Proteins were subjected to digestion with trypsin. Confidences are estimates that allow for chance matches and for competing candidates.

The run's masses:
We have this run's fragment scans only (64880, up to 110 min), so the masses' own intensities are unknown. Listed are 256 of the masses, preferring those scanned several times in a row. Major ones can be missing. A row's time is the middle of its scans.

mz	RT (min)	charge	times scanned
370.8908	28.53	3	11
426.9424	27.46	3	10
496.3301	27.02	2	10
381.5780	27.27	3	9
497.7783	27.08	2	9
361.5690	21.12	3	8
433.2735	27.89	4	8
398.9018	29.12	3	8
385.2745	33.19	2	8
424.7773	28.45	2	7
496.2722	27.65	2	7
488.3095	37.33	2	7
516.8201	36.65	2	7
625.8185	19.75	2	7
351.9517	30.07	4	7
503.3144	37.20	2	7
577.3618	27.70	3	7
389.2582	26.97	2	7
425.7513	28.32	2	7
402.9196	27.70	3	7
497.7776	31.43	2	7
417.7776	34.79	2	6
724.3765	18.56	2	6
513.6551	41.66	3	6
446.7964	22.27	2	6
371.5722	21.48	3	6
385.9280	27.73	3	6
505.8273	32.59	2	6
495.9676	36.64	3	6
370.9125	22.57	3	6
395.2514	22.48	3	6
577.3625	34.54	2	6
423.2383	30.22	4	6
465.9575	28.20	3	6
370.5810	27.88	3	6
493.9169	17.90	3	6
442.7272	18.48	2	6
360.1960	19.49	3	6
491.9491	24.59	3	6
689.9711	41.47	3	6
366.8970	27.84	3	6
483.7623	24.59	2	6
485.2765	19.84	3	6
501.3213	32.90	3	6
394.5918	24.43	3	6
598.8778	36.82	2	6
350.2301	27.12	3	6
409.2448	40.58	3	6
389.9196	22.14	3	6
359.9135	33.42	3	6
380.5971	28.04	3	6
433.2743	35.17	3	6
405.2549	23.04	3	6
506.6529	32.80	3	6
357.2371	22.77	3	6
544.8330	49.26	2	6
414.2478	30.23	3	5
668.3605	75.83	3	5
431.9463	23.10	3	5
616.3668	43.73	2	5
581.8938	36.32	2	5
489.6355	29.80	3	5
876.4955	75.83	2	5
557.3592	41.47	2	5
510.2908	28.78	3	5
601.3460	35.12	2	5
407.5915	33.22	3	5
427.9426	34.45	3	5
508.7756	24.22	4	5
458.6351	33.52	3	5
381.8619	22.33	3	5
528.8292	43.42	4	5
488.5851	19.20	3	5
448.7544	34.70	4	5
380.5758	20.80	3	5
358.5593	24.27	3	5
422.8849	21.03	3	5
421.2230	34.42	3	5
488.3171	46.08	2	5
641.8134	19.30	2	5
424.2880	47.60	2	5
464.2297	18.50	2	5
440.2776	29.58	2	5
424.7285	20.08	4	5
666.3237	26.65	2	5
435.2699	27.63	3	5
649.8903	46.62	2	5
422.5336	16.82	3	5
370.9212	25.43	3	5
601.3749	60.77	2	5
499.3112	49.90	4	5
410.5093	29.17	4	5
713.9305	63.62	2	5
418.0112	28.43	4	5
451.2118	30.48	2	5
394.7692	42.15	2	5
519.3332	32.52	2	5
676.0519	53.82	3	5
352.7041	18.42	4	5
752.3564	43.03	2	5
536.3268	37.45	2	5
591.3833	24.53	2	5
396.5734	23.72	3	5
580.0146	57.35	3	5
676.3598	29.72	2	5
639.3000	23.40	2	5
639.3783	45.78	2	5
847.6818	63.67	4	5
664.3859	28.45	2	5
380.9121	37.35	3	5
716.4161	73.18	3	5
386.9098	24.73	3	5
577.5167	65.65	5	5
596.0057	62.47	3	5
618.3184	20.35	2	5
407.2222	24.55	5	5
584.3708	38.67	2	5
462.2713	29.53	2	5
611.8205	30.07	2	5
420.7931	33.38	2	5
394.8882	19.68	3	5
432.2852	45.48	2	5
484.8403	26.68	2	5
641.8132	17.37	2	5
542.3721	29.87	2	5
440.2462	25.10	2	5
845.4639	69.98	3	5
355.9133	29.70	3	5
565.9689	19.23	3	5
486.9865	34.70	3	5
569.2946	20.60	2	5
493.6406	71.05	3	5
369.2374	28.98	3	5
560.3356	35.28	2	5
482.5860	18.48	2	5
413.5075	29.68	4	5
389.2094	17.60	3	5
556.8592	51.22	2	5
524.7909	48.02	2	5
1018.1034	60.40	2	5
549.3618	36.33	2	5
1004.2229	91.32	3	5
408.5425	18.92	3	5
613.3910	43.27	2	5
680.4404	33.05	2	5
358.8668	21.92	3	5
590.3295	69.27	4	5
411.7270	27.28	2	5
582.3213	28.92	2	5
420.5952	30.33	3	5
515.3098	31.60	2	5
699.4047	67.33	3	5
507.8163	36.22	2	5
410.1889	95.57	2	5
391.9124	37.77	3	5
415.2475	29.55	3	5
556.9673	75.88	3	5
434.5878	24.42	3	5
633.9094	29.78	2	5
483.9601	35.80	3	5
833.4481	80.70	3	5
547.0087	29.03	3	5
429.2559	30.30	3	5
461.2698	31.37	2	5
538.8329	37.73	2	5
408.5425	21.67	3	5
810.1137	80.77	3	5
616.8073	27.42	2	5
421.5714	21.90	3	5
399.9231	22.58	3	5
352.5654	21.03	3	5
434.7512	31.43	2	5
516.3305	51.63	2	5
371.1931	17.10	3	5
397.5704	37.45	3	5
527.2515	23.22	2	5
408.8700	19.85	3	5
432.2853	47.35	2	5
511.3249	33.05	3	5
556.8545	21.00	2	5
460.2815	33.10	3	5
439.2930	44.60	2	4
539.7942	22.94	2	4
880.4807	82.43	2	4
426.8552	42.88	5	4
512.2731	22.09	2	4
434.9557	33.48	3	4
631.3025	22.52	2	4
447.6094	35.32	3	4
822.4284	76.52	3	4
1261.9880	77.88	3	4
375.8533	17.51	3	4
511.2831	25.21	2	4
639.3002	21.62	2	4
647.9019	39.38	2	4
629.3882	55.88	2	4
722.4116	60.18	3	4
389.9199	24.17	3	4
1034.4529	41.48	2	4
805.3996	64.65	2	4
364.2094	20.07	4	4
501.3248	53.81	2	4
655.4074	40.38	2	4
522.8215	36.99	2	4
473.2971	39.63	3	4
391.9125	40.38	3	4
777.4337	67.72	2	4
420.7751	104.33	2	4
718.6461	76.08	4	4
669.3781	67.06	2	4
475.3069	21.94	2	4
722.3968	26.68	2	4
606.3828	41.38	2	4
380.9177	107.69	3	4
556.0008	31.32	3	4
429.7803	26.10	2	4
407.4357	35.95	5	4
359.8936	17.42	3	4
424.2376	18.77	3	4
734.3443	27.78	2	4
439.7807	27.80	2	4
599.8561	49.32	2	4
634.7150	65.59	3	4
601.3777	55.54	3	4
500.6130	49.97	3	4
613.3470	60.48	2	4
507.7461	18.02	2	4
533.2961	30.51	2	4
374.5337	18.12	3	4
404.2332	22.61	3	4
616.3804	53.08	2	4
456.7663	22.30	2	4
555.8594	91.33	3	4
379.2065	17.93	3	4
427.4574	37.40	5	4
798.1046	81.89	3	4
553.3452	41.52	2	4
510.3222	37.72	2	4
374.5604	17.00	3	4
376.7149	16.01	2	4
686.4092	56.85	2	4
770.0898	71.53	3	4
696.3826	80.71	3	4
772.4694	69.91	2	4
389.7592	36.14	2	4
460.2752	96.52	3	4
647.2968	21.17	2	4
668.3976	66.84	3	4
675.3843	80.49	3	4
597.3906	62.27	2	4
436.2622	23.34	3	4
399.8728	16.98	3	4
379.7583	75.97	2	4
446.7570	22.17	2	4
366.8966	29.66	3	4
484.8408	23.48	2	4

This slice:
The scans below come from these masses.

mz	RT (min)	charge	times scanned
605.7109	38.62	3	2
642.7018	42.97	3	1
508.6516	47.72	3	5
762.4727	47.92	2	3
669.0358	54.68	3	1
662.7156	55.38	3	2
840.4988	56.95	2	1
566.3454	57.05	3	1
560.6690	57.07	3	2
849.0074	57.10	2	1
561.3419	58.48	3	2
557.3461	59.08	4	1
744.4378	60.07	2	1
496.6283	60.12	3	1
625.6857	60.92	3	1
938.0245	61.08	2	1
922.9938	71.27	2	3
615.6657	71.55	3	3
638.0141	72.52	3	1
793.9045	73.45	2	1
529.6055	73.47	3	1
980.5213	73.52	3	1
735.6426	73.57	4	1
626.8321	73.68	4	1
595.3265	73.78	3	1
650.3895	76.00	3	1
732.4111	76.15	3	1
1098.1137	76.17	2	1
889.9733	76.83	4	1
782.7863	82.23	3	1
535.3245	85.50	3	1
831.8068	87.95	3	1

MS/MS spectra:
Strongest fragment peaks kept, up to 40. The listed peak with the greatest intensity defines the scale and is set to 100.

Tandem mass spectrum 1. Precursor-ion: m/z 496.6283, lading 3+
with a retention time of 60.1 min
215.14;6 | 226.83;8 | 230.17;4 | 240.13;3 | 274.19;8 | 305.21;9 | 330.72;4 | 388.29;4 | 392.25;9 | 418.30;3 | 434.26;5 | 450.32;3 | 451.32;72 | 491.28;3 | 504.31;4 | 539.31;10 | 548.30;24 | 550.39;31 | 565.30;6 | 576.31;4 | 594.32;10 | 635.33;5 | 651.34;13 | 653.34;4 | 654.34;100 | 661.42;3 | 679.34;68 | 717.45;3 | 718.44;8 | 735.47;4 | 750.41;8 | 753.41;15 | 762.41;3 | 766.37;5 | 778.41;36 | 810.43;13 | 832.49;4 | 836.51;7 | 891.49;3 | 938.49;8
Fragment matches: 654.34: b3+, 451.32: y1+, 550.39: y2+, 753.41: b4+, 810.43: b5+, 539.31: b2+, 392.25: b1+, 305.21: cleaved tag, 718.44: y4-NH3+, 938.49: b6+, 735.47: y4+, 661.42: y3-NH3+
Sequences that fit:
  (tmtpro)-SFDVGQVK(tmtpro): 0.99

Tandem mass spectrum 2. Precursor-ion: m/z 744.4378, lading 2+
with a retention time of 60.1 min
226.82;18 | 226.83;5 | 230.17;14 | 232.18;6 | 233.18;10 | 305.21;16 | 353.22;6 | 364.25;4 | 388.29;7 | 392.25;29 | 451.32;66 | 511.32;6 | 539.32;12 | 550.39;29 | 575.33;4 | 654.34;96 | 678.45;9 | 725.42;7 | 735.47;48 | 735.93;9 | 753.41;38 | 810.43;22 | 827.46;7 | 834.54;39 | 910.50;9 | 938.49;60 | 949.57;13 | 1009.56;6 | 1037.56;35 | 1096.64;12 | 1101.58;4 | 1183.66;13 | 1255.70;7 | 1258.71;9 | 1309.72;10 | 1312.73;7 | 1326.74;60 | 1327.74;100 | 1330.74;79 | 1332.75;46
The same neutral mass as scan 1, in a different charge state and at about the same time. The peaks in common include that scan's b2+, b3+, b4+, b5+, b6+, y1+, y2+ and y4+.
Fragment matches: 654.34: b3+, 451.32: y1+, 938.49: b6+, 735.47: y4+, 834.54: y5+, 753.41: b4+, 1037.56: b7+, 392.25: b1+, 550.39: y2+, 810.43: b5+, 305.21: cleaved tag, 949.57: y6+, 1096.64: y7+, 539.32: b2+, 678.45: y3+, 910.50: a6+, 735.93: precursor-NH3++, 725.42: a4+, 511.32: a2+, 1009.56: a7+, 364.25: a1+
Sequences that fit:
  (tmtpro)-SFDVGQVK(tmtpro): 0.99

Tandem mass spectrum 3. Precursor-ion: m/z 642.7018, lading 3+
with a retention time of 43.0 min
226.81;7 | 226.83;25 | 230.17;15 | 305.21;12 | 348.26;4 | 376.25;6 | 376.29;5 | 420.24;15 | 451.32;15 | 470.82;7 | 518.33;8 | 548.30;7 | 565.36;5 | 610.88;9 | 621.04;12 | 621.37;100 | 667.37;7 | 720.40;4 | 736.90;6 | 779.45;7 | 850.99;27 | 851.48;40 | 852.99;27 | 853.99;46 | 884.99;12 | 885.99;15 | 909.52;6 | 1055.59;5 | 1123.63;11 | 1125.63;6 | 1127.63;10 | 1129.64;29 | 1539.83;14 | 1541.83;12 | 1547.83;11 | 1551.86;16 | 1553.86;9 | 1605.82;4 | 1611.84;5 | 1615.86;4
Fragment matches: -
Sequences that fit: none found

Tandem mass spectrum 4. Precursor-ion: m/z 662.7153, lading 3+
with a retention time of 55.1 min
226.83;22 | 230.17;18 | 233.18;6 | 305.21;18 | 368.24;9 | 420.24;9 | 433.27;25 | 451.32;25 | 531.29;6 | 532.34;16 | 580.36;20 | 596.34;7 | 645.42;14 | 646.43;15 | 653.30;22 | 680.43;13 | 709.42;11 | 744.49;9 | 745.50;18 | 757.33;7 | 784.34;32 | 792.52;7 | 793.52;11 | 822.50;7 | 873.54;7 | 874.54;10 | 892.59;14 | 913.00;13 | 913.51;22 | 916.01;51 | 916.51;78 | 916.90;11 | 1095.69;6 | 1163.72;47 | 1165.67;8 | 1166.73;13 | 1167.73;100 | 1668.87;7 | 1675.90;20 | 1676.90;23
Fragment matches: 305.21: cleaved tag, 709.42: b4+, 368.24: y3++, 596.34: b3+, 822.50: b5+
Sequences that fit:
  (tmtpro)-YAGLIQEGDK(tmtpro)QR: 0.90

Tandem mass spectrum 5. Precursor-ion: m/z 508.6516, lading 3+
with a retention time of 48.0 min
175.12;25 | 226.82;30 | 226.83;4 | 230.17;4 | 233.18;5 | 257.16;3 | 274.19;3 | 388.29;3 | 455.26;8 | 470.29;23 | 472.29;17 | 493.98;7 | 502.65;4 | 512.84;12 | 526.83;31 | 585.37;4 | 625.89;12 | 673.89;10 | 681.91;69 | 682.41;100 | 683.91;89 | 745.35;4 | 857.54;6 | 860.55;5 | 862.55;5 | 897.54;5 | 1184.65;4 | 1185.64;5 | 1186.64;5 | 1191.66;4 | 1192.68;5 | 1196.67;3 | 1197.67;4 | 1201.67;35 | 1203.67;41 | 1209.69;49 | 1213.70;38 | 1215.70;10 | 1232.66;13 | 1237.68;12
Fragment matches: 526.83: b4++, 175.12: y1+, 470.29: b3++, 472.29: y4+, 625.89: b6++, 455.26: y4-NH3+, 502.65: precursor-H2O+++, 585.37: y5+, 274.19: y2+, 257.16: y2-NH3+
Sequences that fit:
  (tmtpro)-SDK(tmtpro)IPTVR: 0.99

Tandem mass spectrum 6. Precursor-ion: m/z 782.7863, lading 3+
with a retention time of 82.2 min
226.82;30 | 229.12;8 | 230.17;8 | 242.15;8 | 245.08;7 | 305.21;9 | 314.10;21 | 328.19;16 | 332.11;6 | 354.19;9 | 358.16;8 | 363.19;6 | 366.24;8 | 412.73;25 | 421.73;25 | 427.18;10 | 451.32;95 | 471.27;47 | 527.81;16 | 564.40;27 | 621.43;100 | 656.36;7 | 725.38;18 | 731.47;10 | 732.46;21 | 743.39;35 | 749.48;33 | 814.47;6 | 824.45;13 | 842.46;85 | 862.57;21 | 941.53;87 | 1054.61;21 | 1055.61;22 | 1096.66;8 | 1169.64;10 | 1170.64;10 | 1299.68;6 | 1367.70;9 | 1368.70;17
Fragment matches: 621.43: y3+, 451.32: y1+, 941.53: b6+, 842.46: b5+, 743.39: b4+, 749.48: y4+, 564.40: y2+, 1055.61: b7+ M+1, 862.57: y5+, 1054.61: b7+, 732.46: y4-NH3+, 314.10: internal DES-H2O, 725.38: b4-H2O+, 328.19: internal VID, 824.45: b5-H2O+, 1170.64: b8+ M+1, 731.47: y4-H2O+, 1169.64: b8+, 1367.70: b10-H2O+, 305.21: cleaved tag, 229.12: internal ID, 242.15: internal IQ, 358.16: internal IDE, 245.08: internal DE, 656.36: b3+, 332.11: internal DES, 814.47: a5+
Sequences that fit:
  (tmtpro)-YTSSVVIDESVIQGIK(tmtpro): 0.99

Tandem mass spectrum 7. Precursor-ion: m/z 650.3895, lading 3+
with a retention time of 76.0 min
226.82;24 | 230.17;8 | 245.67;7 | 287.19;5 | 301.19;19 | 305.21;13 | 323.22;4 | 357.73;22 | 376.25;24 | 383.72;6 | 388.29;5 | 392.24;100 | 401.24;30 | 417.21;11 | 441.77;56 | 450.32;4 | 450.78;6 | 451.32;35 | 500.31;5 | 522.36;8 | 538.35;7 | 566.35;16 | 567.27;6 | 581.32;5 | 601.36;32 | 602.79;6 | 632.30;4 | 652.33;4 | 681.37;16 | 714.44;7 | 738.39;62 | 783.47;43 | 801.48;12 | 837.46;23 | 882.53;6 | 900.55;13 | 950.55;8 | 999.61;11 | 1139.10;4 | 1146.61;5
Fragment matches: 738.39: y4+, 783.47: b5-H2O+, 451.32: y1+, 601.36: b3+, 376.25: b1+, 837.46: y5+, 681.37: y3+, 566.35: y2+, 305.21: cleaved tag, 900.55: b6+, 801.48: b5+, 999.61: b7+, 950.55: y6+, 714.44: b4+, 882.53: b6-H2O+
Sequences that fit:
  (tmtpro)-APQLSVVIVGDDK(tmtpro): 0.99

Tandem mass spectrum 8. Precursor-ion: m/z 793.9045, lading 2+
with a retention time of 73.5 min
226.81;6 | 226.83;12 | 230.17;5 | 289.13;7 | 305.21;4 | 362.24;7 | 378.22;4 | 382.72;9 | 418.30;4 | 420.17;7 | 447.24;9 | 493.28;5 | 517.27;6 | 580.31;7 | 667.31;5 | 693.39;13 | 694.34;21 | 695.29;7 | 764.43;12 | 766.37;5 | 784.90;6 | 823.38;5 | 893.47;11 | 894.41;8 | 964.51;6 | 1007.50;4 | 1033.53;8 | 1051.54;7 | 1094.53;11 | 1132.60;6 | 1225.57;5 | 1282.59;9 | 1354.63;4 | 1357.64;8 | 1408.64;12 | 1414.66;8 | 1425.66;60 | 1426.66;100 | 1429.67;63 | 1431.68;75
Fragment matches: 694.34: y6+, 693.39: b4+, 764.43: b5+, 893.47: b6+, 1094.53: y10+, 1033.53: b8-H2O+, 894.41: y8+, 362.24: b1+, 580.31: b3+, 1051.54: b8+, 289.13: y2-NH3+, 420.17: y3-NH3+, 964.51: b7+, 1132.60: b9-H2O+, 784.90: precursor-H2O++, 823.38: y7+, 1225.57: y11+, 493.28: b2+, 305.21: cleaved tag, 1007.50: y9+
Sequences that fit:
  (tmtpro)-GMSLAEASVMMR: 0.99

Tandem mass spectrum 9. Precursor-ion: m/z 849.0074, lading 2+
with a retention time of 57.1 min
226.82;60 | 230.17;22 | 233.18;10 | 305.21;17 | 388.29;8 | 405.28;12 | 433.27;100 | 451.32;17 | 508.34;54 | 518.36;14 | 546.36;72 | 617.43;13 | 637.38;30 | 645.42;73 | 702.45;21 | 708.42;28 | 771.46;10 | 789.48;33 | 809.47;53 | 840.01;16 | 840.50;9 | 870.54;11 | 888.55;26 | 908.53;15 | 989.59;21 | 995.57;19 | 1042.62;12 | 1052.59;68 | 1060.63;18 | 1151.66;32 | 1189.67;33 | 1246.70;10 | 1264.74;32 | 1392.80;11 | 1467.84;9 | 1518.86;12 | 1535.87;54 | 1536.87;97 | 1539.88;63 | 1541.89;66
Fragment matches: 433.27: b1+, 645.42: b3+, 546.36: b2+, 1052.59: y8+, 508.34: y2+, 809.47: y5+, 1189.67: b9+, 789.48: b5+, 1264.74: y10+, 1151.66: y9+, 637.38: y3+, 708.42: y4+, 888.55: b6+, 702.45: b4+, 989.59: b7+, 995.57: y7+, 1060.63: b8+, 451.32: y1+, 305.21: cleaved tag, 840.01: precursor-H2O++, 908.53: y6+, 518.36: a2+, 617.43: a3+, 1042.62: b8-H2O+, 405.28: a1+, 870.54: b6-H2O+, 1246.70: b10+, 771.46: b5-H2O+, 840.50: precursor-NH3++
Sequences that fit:
  (tmtpro)-QLVGSVTAEGK(tmtpro): 0.99

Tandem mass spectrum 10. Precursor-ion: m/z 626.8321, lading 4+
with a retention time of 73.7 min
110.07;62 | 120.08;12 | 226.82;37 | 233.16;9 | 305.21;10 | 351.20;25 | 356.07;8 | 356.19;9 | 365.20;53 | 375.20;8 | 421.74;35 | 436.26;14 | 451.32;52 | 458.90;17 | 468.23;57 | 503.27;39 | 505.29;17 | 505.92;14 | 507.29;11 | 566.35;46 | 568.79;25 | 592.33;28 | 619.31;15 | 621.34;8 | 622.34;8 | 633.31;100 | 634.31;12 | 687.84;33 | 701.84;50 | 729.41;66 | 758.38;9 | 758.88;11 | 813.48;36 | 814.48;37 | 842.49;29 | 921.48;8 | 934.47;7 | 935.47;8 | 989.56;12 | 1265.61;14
Fragment matches: 633.31: b8++, 729.41: y3+, 110.07: imm H, 468.23: b9+++, 365.20: b4++, 451.32: y1+, 701.84: b9++, 566.35: y2+, 503.27: b6++, 421.74: b5++, 842.49: y4+, 592.33: b3+, 568.79: b7++, 505.29: b2+, 1265.61: b8+, 505.92: b10+++, 989.56: y5+, 120.08: imm F, 758.88: b10++ M+1, 305.21: cleaved tag, 758.38: b10++, 356.19: b4-H2O++
Sequences that fit:
  (tmtpro)-AESHIYMEHLFIYDK(tmtpro): 0.99

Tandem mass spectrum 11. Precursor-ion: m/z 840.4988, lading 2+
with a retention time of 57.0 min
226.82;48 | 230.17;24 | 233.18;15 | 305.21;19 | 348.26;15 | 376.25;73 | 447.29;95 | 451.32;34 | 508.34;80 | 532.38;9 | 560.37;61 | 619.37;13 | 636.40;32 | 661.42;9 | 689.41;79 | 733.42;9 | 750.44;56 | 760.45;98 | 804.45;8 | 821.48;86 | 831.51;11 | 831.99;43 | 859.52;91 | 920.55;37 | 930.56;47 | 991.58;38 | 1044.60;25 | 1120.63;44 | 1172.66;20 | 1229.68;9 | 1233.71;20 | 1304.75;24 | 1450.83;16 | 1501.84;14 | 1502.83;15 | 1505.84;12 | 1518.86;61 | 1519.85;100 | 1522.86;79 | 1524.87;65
Fragment matches: 760.45: b5+, 447.29: b2+, 859.52: b6+, 821.48: y5+, 508.34: y2+, 689.41: b4+, 376.25: b1+, 560.37: b3+, 750.44: y4+, 930.56: b7+, 1120.63: y8+, 831.99: precursor-NH3++, 991.58: y7+, 920.55: y6+, 451.32: y1+, 636.40: y3+, 1044.60: b8+, 1304.75: y10+, 1172.66: b9+, 1233.71: y9+, 305.21: cleaved tag, 348.26: a1+, 619.37: y3-NH3+, 532.38: a3+, 733.42: y4-NH3+, 1229.68: b10+, 661.42: a4+, 804.45: y5-NH3+
Sequences that fit:
  (tmtpro)-AAIEAVANQGK(tmtpro): 0.99

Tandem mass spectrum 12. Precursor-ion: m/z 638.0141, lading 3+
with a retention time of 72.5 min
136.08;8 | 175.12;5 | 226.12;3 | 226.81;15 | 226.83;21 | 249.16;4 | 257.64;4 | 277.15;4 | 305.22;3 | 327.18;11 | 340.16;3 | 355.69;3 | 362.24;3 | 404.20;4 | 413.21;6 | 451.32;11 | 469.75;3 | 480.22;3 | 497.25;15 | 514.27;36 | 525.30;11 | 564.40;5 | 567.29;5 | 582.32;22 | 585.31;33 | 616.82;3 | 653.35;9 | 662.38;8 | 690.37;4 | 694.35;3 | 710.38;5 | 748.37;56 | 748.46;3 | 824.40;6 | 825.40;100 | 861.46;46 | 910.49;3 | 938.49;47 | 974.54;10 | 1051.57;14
Fragment matches: 825.40: b6+, 748.37: y6+, 938.49: b7+, 861.46: y7+, 514.27: y4+, 585.31: y5+, 582.32: b3+, 497.25: y4-NH3+, 1051.57: b8+, 525.30: b2+, 974.54: y8+, 653.35: b4+, 136.08: imm Y, 175.12: y1+, 710.38: b5+, 249.16: internal LY-CO, 257.64: y4++, 277.15: internal LY, 910.49: a7+, 362.24: b1+, 305.22: cleaved tag, 340.16: internal PQN, 226.12: internal PQ
Sequences that fit:
  (tmtpro)-GYGAGDLILYAPQNR: 0.99

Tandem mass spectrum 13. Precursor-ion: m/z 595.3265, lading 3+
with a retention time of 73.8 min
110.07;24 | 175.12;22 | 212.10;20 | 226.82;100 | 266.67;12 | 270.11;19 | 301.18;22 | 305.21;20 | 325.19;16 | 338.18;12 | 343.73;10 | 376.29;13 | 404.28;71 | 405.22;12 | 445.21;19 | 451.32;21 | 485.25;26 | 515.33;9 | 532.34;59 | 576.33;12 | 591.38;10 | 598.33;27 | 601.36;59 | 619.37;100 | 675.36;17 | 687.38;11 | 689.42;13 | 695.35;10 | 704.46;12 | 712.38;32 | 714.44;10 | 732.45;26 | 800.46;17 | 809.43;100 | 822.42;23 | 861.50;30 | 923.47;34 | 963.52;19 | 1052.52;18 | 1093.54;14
Fragment matches: 809.43: y6+, 619.37: b3+, 404.28: b1+, 601.36: b3-H2O+, 532.34: b2+, 923.47: y7+, 712.38: y5+, 861.50: b5+, 598.33: y4+, 732.45: b4+, 485.25: y3+, 175.12: y1+, 305.21: cleaved tag, 212.10: internal NP, 1052.52: y8+, 325.19: internal PNL, 376.29: a1+, 405.22: y6++, 704.46: a4+, 338.18: y2+, 591.38: a3+, 714.44: b4-H2O+, 695.35: y5-NH3+
Sequences that fit:
  (tmtpro)-VQSLENPNLFYR: 0.99

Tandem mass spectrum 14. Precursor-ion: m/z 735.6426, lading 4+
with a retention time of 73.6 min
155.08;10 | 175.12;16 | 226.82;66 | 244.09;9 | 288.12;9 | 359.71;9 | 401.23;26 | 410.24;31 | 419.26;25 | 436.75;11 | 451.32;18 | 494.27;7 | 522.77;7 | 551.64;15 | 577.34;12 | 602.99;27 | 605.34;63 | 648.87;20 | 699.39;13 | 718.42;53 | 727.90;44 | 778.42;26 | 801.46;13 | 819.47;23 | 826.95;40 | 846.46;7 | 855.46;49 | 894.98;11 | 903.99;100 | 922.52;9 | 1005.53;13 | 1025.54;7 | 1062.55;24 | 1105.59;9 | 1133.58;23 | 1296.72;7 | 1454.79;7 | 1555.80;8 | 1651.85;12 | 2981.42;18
Fragment matches: 903.99: y15++, 605.34: b2+, 718.42: b3+, 855.46: y14++, 727.90: y11++, 826.95: y13++, 602.99: y15+++, 778.42: y12++, 419.26: b1+, 1062.55: b7+, 819.47: b4+, 1133.58: b8+, 648.87: y9++, 175.12: y1+, 551.64: y13+++, 699.39: y10++, 1005.53: b6+, 801.46: b4-H2O+, 577.34: a2+, 894.98: y15-H2O++, 155.08: internal PG, 1105.59: a8+, 288.12: internal TAD, 244.09: internal ADG, 922.52: y5+, 1296.72: y9+, 846.46: y14-H2O++, 1454.79: y11+
Sequences that fit:
  (tmtpro)-NWLTADGAPGPTGTGGFIAEK(tmtpro)DR: 0.99

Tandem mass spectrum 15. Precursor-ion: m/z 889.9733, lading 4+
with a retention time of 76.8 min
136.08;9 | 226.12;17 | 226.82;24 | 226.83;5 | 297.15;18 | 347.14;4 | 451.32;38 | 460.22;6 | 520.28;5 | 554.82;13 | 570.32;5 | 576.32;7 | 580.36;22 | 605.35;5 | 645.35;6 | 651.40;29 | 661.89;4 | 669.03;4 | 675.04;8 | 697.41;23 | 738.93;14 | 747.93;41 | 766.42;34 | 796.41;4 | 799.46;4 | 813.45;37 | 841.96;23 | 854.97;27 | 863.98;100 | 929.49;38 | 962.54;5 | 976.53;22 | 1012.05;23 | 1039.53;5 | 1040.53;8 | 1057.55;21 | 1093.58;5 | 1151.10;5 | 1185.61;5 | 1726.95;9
Fragment matches: 863.98: b14++, 747.93: b12++, 929.49: y5+, 451.32: y1+, 813.45: b13++, 766.42: y4+, 651.40: y3+, 854.97: b14-H2O++, 697.41: b11++, 1012.05: b17++, 976.53: b16++, 580.36: y2+, 1057.55: y6+, 297.15: internal PQA, 226.12: internal PQ, 738.93: b12-H2O++, 554.82: b8++, 136.08: imm Y, 1726.95: b14+, 1040.53: y6-NH3+, 460.22: internal PQAY, 1093.58: b18++, 1185.61: b20-NH3++, 520.28: y6-H2O++, 605.35: b9++, 1039.53: y6-H2O+, 661.89: b10++
Sequences that fit:
  (tmtpro)-GAPRPLPDTLATMTPQAYNSIQYDAEK(tmtpro): 0.99

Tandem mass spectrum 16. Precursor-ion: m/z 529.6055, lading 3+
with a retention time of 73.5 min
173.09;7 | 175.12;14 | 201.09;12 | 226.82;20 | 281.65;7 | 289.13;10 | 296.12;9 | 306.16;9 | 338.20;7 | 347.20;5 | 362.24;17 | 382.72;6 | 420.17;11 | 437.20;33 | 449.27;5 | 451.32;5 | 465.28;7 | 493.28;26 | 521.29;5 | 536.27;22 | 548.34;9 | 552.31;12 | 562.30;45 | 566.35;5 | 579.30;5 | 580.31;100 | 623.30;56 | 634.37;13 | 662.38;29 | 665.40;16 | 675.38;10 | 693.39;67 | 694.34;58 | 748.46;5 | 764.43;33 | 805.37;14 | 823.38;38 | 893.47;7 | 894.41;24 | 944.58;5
Same neutral mass as scan 8, in a different charge state and at about the same time. Shared peaks include that scan's b2+, b3+, b4+, b5+, b6+, y6+, y7+ and y8+.
Fragment matches: 580.31: b3+, 693.39: b4+, 694.34: y6+, 623.30: y5+, 562.30: b3-H2O+, 823.38: y7+, 764.43: b5+, 437.20: y3+, 493.28: b2+, 894.41: y8+, 536.27: y4+, 362.24: b1+, 665.40: a4+, 175.12: y1+, 805.37: y7-H2O+, 552.31: a3+, 201.09: internal AE, 420.17: y3-NH3+, 289.13: y2-NH3+, 675.38: b4-H2O+, 306.16: y2+, 465.28: a2+, 173.09: internal AE-CO, 893.47: b6+
Sequences that fit:
  (tmtpro)-GMSLAEASVMMR: 0.99

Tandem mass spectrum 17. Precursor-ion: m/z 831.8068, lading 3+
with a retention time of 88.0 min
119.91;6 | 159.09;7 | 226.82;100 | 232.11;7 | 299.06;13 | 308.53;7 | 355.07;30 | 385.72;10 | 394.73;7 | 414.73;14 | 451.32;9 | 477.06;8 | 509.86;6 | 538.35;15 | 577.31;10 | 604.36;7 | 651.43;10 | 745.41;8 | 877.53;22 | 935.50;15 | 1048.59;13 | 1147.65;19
Fragment matches: 877.53: y5+, 1147.65: b8+, 935.50: b6+, 538.35: y2+, 1048.59: b7+, 651.43: y3+, 451.32: y1+, 604.36: b3+, 159.09: imm W
Sequences that fit:
  (tmtpro)-LN(deam)ATTELVPVSWPEISK(tmtpro): 0.95

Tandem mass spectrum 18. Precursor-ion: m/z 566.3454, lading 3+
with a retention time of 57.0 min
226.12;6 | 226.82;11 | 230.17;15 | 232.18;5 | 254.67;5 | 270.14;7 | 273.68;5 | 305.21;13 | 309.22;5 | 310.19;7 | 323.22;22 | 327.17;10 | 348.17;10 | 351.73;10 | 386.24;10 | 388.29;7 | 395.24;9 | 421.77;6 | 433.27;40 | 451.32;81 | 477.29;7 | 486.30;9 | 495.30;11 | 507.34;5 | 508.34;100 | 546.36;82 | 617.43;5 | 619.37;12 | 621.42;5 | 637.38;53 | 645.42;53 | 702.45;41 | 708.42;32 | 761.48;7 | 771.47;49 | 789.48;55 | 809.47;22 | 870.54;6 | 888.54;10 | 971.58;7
Same neutral mass as scan 9, at another charge and at about the same time. Shared peaks include that scan's b4+, b5+, b6+, y1+, y2+, y3+, y4+ and y5+.
Fragment matches: 508.34: y2+, 546.36: b2+, 451.32: y1+, 789.48: b5+, 645.42: b3+, 637.38: y3+, 771.47: b5-H2O+, 702.45: b4+, 433.27: b1+, 708.42: y4+, 809.47: y5+, 305.21: cleaved tag, 619.37: y3-H2O+, 888.54: b6+, 761.48: a5+, 971.58: b7-H2O+, 310.19: y3-H2O++, 870.54: b6-H2O+, 254.67: y2++, 617.43: a3+
Sequences that fit:
  (tmtpro)-QLVGSVTAEGK(tmtpro): 0.90

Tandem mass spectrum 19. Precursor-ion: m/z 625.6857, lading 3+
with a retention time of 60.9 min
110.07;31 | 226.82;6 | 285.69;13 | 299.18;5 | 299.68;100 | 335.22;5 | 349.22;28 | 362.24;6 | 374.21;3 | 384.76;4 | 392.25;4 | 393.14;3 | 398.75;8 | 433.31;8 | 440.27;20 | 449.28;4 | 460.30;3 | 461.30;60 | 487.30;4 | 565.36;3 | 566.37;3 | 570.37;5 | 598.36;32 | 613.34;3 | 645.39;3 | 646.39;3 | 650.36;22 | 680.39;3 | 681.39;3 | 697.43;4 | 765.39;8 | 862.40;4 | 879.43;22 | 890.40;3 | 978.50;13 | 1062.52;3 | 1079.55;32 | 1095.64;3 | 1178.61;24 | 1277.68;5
Fragment matches: 299.68: b3++, 461.30: b2+, 598.36: b3+, 1079.55: y9+, 110.07: imm H, 349.22: b4++, 1178.61: y10+, 879.43: y7+, 650.36: y5+, 440.27: b6-H2O++, 978.50: y8+, 433.31: a2+, 765.39: y6+, 398.75: b5++, 362.24: b1+, 570.37: a3+, 1277.68: y11+, 697.43: b4+, 487.30: y4+, 449.28: b6++, 862.40: y7-NH3+, 374.21: y3+, 393.14: internal NDY, 613.34: b9++, 1062.52: y9-NH3+
Sequences that fit:
  (tmtpro)-GVHVVTVNDYLAQR: 0.99

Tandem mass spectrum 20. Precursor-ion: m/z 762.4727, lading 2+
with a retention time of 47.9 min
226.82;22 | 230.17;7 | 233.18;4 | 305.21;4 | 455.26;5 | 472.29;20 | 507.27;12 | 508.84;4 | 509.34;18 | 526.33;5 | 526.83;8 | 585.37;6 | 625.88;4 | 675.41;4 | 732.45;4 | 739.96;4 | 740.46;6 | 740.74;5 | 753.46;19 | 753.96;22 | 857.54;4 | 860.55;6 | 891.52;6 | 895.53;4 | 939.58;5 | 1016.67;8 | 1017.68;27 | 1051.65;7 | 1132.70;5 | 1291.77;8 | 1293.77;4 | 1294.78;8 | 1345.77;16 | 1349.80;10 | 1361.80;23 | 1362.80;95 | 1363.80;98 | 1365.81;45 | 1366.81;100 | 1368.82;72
The same neutral mass as scan 5, in a different charge state and at about the same time. Shared peaks include that scan's b4++, b6++, y4+ and y5+.
Fragment matches: 1017.68: y6+, 753.96: precursor-NH3++, 472.29: y4+, 753.46: precursor-H2O++, 509.34: y6++, 507.27: b2+, 526.83: b4++, 585.37: y5+, 939.58: b3+, 1132.70: y7+, 455.26: y4-NH3+, 675.41: b7++, 305.21: cleaved tag, 625.88: b6++
Sequences that fit:
  (tmtpro)-SDK(tmtpro)IPTVR: 0.99

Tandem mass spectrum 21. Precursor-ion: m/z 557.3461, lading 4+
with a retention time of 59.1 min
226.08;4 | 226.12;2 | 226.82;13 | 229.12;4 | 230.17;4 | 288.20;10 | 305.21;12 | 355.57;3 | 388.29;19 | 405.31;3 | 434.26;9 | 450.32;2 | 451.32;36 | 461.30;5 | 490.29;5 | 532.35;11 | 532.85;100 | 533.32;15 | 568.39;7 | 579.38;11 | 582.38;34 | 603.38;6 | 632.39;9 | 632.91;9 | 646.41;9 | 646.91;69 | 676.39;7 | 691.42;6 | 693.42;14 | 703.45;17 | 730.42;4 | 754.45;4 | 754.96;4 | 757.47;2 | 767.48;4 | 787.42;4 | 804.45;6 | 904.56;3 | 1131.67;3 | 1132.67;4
Fragment matches: 532.85: b4++, 646.91: b6++, 451.32: y1+, 582.38: b5++, 703.45: b7++, 533.32: b2+, 693.42: y3+, 305.21: cleaved tag, 579.38: y2+, 434.26: b1+, 632.39: b3+, 676.39: y3-NH3+, 804.45: y4-NH3+, 767.48: b8++, 229.12: internal VE
Sequences that fit:
  (tmtpro)-EVVK(tmtpro)VELQNQK(tmtpro): 0.99

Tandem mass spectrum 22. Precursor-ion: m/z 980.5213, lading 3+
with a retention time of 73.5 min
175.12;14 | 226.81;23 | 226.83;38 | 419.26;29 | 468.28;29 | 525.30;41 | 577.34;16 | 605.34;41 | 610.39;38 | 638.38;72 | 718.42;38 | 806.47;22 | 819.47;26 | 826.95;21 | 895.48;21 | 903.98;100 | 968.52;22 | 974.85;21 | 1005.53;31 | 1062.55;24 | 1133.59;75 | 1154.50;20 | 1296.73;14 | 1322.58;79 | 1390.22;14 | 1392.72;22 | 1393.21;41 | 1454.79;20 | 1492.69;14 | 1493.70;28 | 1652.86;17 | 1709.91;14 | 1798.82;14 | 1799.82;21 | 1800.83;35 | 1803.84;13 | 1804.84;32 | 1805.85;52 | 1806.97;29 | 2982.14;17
Same neutral mass as scan 14, in a different charge state and at about the same time. Recurring here: that scan's b6+, b7+, b8+, y1+, y9+, y11+, y13++ and y15++.
Fragment matches: 903.98: y15++, 1133.59: b8+, 605.34: b2+, 718.42: b3+, 1005.53: b6+, 419.26: b1+, 1806.97: y15+, 819.47: b4+, 1062.55: b7+, 826.95: y13++, 895.48: y15-NH3++, 974.85: precursor-NH3+++, 1454.79: y11+, 577.34: a2+, 175.12: y1+, 1296.73: y9+, 1709.91: y14+
Sequences that fit:
  (tmtpro)-NWLTADGAPGPTGTGGFIAEK(tmtpro)DR: 0.99

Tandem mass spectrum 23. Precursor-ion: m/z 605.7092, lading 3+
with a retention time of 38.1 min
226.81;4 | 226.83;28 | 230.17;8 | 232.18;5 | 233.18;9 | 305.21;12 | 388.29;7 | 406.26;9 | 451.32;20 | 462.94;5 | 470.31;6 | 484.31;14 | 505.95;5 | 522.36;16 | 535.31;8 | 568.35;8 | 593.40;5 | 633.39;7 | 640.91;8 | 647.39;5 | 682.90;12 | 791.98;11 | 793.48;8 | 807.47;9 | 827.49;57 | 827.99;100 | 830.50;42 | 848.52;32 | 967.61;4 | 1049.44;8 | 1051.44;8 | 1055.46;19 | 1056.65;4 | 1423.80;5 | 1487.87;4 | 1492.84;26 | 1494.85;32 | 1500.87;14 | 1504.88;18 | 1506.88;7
Fragment matches: 830.50: y5-H2O+, 848.52: y5+, 451.32: y1+, 522.36: y2+, 484.31: b3++, 682.90: b7++, 305.21: cleaved tag, 406.26: b1+, 535.31: b2+, 640.91: y6++, 633.39: y3-NH3+, 647.39: b6++, 967.61: b3+
Sequences that fit:
  (tmtpro)-TEK(tmtpro)PTQAK(tmtpro): 0.99

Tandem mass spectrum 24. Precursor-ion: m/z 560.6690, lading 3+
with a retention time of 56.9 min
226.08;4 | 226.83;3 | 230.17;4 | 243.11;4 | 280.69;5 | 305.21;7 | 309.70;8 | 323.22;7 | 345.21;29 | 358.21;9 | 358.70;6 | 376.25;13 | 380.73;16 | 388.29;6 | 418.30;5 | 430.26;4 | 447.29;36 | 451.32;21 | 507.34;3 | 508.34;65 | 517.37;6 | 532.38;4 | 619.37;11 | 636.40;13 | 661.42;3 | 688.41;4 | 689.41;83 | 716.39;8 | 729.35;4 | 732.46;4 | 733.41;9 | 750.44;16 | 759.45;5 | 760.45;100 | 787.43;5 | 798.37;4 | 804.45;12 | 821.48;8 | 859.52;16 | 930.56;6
The same neutral mass as scan 11, at another charge and at about the same time. Shared peaks include scan 11's b5+, b6+, b7+, y1+, y2+, y3+, y4+ and y5+.
Fragment matches: 760.45: b5+, 689.41: b4+, 508.34: y2+, 447.29: b2+, 451.32: y1+, 750.44: y4+, 859.52: b6+, 376.25: b1+, 636.40: y3+, 804.45: y5-NH3+, 619.37: y3-NH3+, 733.41: y4-NH3+, 821.48: y5+, 305.21: cleaved tag, 930.56: b7+, 532.38: a3+, 732.46: a5+, 243.11: internal NQ, 661.42: a4+
Sequences that fit:
  (tmtpro)-AAIEAVANQGK(tmtpro): 0.99

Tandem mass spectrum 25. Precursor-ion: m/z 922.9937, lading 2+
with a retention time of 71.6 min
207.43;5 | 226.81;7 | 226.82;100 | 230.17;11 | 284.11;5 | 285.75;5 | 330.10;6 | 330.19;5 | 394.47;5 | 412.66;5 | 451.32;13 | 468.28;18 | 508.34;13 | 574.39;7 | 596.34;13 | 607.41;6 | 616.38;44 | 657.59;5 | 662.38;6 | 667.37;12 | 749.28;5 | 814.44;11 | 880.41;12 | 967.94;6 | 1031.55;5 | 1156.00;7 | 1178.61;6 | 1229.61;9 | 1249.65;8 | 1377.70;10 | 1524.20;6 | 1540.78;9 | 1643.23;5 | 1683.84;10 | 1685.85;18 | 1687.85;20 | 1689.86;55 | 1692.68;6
Fragment matches: 616.38: y5+, 468.28: b1+, 596.34: b2+, 667.37: b3+, 814.44: b4+, 1377.70: y12+, 1229.61: b8+, 1249.65: y11+, 1178.61: y10+, 1031.55: y9+
Sequences that fit:
  (tmtpro)-YQAFTQADLTNLR: 0.90

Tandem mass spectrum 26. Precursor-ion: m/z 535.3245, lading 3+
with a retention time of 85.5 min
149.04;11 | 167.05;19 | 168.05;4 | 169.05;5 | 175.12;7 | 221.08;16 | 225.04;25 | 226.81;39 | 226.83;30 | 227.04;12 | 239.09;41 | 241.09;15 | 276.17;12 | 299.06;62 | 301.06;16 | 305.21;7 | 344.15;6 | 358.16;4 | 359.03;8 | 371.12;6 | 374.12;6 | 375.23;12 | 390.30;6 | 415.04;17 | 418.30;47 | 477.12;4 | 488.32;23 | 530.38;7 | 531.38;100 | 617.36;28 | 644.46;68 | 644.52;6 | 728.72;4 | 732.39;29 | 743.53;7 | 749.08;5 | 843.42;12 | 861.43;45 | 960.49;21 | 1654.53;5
Fragment matches: 531.38: b2+, 644.46: b3+, 418.30: b1+, 861.43: y7+, 732.39: y6+, 617.36: y5+, 488.32: y4+, 960.49: y8+, 843.42: y7-H2O+, 375.23: y3+, 276.17: y2+, 175.12: y1+, 743.53: b4+, 305.21: cleaved tag, 344.15: internal VED, 374.12: internal EDE, 390.30: a1+, 358.16: internal DEL
Sequences that fit:
  (tmtpro)-ILIVEDELVTR: 0.99

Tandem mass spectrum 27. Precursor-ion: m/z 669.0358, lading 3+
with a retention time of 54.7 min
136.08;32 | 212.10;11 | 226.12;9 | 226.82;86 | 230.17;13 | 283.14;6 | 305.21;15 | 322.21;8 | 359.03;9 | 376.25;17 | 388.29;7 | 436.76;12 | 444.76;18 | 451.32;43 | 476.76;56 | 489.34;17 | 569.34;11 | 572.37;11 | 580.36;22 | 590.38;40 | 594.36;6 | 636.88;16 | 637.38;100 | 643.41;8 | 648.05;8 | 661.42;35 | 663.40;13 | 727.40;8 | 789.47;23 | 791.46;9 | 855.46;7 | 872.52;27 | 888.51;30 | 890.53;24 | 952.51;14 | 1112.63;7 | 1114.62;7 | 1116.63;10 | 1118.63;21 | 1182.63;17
Fragment matches: 476.76: y6++, 451.32: y1+, 590.38: b3+, 661.42: b4+, 136.08: imm Y, 888.51: y6-CH4SO+, 872.52: b6-H2O+, 890.53: b6+, 789.47: b5+, 580.36: y2+, 444.76: y6-CH4SO++, 376.25: b1+, 489.34: b2+, 305.21: cleaved tag, 952.51: y6+, 663.40: y3-CH4SO+, 572.37: b3-H2O+, 791.46: y5-CH4SO+, 226.12: internal PGA, 643.41: b4-H2O+, 727.40: y3+, 855.46: y5+
Sequences that fit:
  (tmtpro)-ALTAQTYPGAM(ox)EK(tmtpro): 0.99

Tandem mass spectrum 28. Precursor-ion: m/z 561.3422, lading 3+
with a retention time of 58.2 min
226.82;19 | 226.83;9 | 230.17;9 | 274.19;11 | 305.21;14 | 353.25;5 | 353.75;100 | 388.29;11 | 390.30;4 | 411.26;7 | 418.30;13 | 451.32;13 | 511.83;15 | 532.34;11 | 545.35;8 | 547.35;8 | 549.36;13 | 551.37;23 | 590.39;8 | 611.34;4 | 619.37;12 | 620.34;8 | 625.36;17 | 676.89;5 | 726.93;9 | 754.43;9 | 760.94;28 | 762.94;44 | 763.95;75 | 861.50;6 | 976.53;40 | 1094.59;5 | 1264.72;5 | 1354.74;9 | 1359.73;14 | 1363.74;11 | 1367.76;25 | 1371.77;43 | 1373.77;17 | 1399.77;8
Fragment matches: 353.75: y3++, 976.53: b6+, 305.21: cleaved tag, 451.32: y1+, 418.30: b1+, 619.37: b3+, 532.34: b2+, 590.39: y2-NH3+, 411.26: y4++, 861.50: b5+, 1264.72: y8+, 390.30: a1+
Sequences that fit:
  (tmtpro)-LNSLEDVRK(tmtpro): 0.99

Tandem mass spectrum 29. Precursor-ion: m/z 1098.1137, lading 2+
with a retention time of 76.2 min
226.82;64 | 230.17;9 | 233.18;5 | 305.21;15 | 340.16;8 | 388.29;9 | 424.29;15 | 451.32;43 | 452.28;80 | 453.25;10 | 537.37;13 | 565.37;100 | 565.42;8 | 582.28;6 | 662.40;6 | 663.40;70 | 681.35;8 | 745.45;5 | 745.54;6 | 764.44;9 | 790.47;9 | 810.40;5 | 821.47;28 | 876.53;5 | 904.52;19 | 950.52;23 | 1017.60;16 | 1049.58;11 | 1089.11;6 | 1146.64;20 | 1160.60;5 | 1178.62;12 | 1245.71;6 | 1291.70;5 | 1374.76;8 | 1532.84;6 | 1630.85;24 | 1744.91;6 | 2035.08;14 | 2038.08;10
Fragment matches: 565.37: b2+, 452.28: b1+, 663.40: y3+, 451.32: y1+, 821.47: y5+, 1630.85: y12+, 1146.64: b7+, 904.52: b5+, 1017.60: b6+, 424.29: a1+, 305.21: cleaved tag, 537.37: a2+, 1178.62: y8+, 1049.58: y7+, 453.25: internal LPQN, 790.47: b4+, 764.44: y4+, 681.35: internal PQNIEV, 1374.76: b9+, 340.16: internal PQN, 1245.71: b8+, 1744.91: b13+, 1089.11: precursor-H2O++, 1532.84: b11+, 582.28: internal PQNIE, 876.53: a5+, 1160.60: y8-H2O+, 1291.70: y9+
Sequences that fit:
  (tmtpro)-FLPQNIEVEGTPDK(tmtpro): 0.99

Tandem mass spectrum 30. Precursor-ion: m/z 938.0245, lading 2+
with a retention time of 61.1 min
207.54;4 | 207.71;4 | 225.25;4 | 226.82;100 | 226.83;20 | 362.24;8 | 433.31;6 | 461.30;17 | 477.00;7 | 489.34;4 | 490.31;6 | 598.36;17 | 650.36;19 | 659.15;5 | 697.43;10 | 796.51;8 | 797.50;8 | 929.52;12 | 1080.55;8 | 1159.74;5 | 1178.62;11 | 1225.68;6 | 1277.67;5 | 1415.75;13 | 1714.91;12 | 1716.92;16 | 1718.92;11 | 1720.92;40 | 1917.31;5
Same neutral mass as scan 19, in a different charge state and at about the same time. Shared peaks include scan 19's b1+, b2+, b3+, b4+, y5+, y10+ and y11+.
Fragment matches: 650.36: y5+, 598.36: b3+, 461.30: b2+, 929.52: precursor-NH3++, 1178.62: y10+, 697.43: b4+, 362.24: b1+, 796.51: b5+, 433.31: a2+, 1225.68: b9+, 1277.67: y11+
Sequences that fit:
  (tmtpro)-GVHVVTVNDYLAQR: 0.90

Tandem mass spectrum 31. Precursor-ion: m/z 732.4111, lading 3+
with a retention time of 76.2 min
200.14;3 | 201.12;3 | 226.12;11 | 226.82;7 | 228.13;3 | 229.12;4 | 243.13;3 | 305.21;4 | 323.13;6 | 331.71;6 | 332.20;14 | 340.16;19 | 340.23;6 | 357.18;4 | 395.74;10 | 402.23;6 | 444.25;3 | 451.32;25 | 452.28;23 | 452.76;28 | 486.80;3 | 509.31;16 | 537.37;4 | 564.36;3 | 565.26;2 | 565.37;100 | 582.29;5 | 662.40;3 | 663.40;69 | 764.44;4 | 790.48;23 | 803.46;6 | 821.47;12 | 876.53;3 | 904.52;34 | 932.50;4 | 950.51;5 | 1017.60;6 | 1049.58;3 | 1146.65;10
Same neutral mass as scan 29, at another charge and at about the same time. The peaks in common include scan 29's b5+, b6+, b7+, y1+, y3+, y4+, y5+ and y7+.
Fragment matches: 565.37: b2+, 663.40: y3+, 904.52: b5+, 451.32: y1+, 452.28: b1+, 790.48: b4+, 340.16: internal PQN, 332.20: y3++, 821.47: y5+, 226.12: internal PQ, 1146.65: b7+, 803.46: y5-H2O+, 1017.60: b6+, 402.23: y5-H2O++, 582.29: internal PQNIE, 950.51: y6+, 764.44: y4+, 932.50: y6-H2O+, 229.12: internal EV, 537.37: a2+, 305.21: cleaved tag, 357.18: internal NIE, 201.12: internal EV-CO, 243.13: internal IE, 228.13: internal NI, 1049.58: y7+, 876.53: a5+, 200.14: internal NI-CO
Sequences that fit:
  (tmtpro)-FLPQNIEVEGTPDK(tmtpro): 0.99

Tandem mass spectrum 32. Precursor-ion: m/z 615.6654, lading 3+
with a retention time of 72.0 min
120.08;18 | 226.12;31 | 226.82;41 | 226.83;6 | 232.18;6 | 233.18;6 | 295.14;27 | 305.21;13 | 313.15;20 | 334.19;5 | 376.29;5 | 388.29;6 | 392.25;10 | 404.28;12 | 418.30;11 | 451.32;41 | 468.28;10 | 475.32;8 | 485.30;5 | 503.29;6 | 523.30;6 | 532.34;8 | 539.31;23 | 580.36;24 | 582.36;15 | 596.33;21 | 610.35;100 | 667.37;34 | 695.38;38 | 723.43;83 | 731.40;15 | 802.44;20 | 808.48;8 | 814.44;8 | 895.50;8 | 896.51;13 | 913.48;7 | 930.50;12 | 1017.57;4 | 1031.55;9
Same neutral mass as scan 25, at another charge and at about the same time. Shared peaks include scan 25's b1+, b2+, b3+, b4+ and y9+.
Fragment matches: 667.37: b3+, 596.33: b2+, 802.44: y7+, 120.08: imm F, 731.40: y6+, 305.21: cleaved tag, 930.50: y8+, 468.28: b1+, 1031.55: y9+, 814.44: b4+, 913.48: y8-NH3+, 503.29: y4+
Sequences that fit:
  (tmtpro)-YQAFTQADLTNLR: 0.99
Another precursor seems to contribute: (tmtpro)-SFALPQSIDEK(tmtpro), 3+, precursor 615.02. Ions: 451.32: y1+, 539.31: b2+, 580.36: y2+, 610.35: b3+, 723.43: b4+, 808.48: y4+, 895.50: y5+

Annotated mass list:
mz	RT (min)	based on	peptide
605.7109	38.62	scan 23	(tmtpro)-TEK(tmtpro)PTQAK(tmtpro)
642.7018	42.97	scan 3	unknown
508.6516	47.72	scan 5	(tmtpro)-SDK(tmtpro)IPTVR
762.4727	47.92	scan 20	(tmtpro)-SDK(tmtpro)IPTVR
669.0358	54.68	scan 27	(tmtpro)-ALTAQTYPGAM(ox)EK(tmtpro)
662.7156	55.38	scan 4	(tmtpro)-YAGLIQEGDK(tmtpro)QR
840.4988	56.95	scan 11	(tmtpro)-AAIEAVANQGK(tmtpro)
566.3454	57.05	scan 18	(tmtpro)-QLVGSVTAEGK(tmtpro)
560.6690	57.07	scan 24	(tmtpro)-AAIEAVANQGK(tmtpro)
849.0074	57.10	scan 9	(tmtpro)-QLVGSVTAEGK(tmtpro)
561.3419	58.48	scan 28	(tmtpro)-LNSLEDVRK(tmtpro)
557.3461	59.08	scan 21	(tmtpro)-EVVK(tmtpro)VELQNQK(tmtpro)
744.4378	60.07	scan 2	(tmtpro)-SFDVGQVK(tmtpro)
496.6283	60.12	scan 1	(tmtpro)-SFDVGQVK(tmtpro)
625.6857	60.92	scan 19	(tmtpro)-GVHVVTVNDYLAQR
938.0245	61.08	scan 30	(tmtpro)-GVHVVTVNDYLAQR
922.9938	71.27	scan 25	(tmtpro)-YQAFTQADLTNLR
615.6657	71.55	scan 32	(tmtpro)-YQAFTQADLTNLR
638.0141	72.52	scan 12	(tmtpro)-GYGAGDLILYAPQNR
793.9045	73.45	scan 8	(tmtpro)-GMSLAEASVMMR
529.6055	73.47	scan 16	(tmtpro)-GMSLAEASVMMR
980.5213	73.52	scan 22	(tmtpro)-NWLTADGAPGPTGTGGFIAEK(tmtpro)DR
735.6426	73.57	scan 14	(tmtpro)-NWLTADGAPGPTGTGGFIAEK(tmtpro)DR
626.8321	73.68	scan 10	(tmtpro)-AESHIYMEHLFIYDK(tmtpro)
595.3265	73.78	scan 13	(tmtpro)-VQSLENPNLFYR
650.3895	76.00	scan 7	(tmtpro)-APQLSVVIVGDDK(tmtpro)
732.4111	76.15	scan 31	(tmtpro)-FLPQNIEVEGTPDK(tmtpro)
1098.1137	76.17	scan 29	(tmtpro)-FLPQNIEVEGTPDK(tmtpro)
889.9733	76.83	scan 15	(tmtpro)-GAPRPLPDTLATMTPQAYNSIQYDAEK(tmtpro)
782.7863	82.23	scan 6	(tmtpro)-YTSSVVIDESVIQGIK(tmtpro)
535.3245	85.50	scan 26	(tmtpro)-ILIVEDELVTR
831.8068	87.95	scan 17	(tmtpro)-LN(deam)ATTELVPVSWPEISK(tmtpro)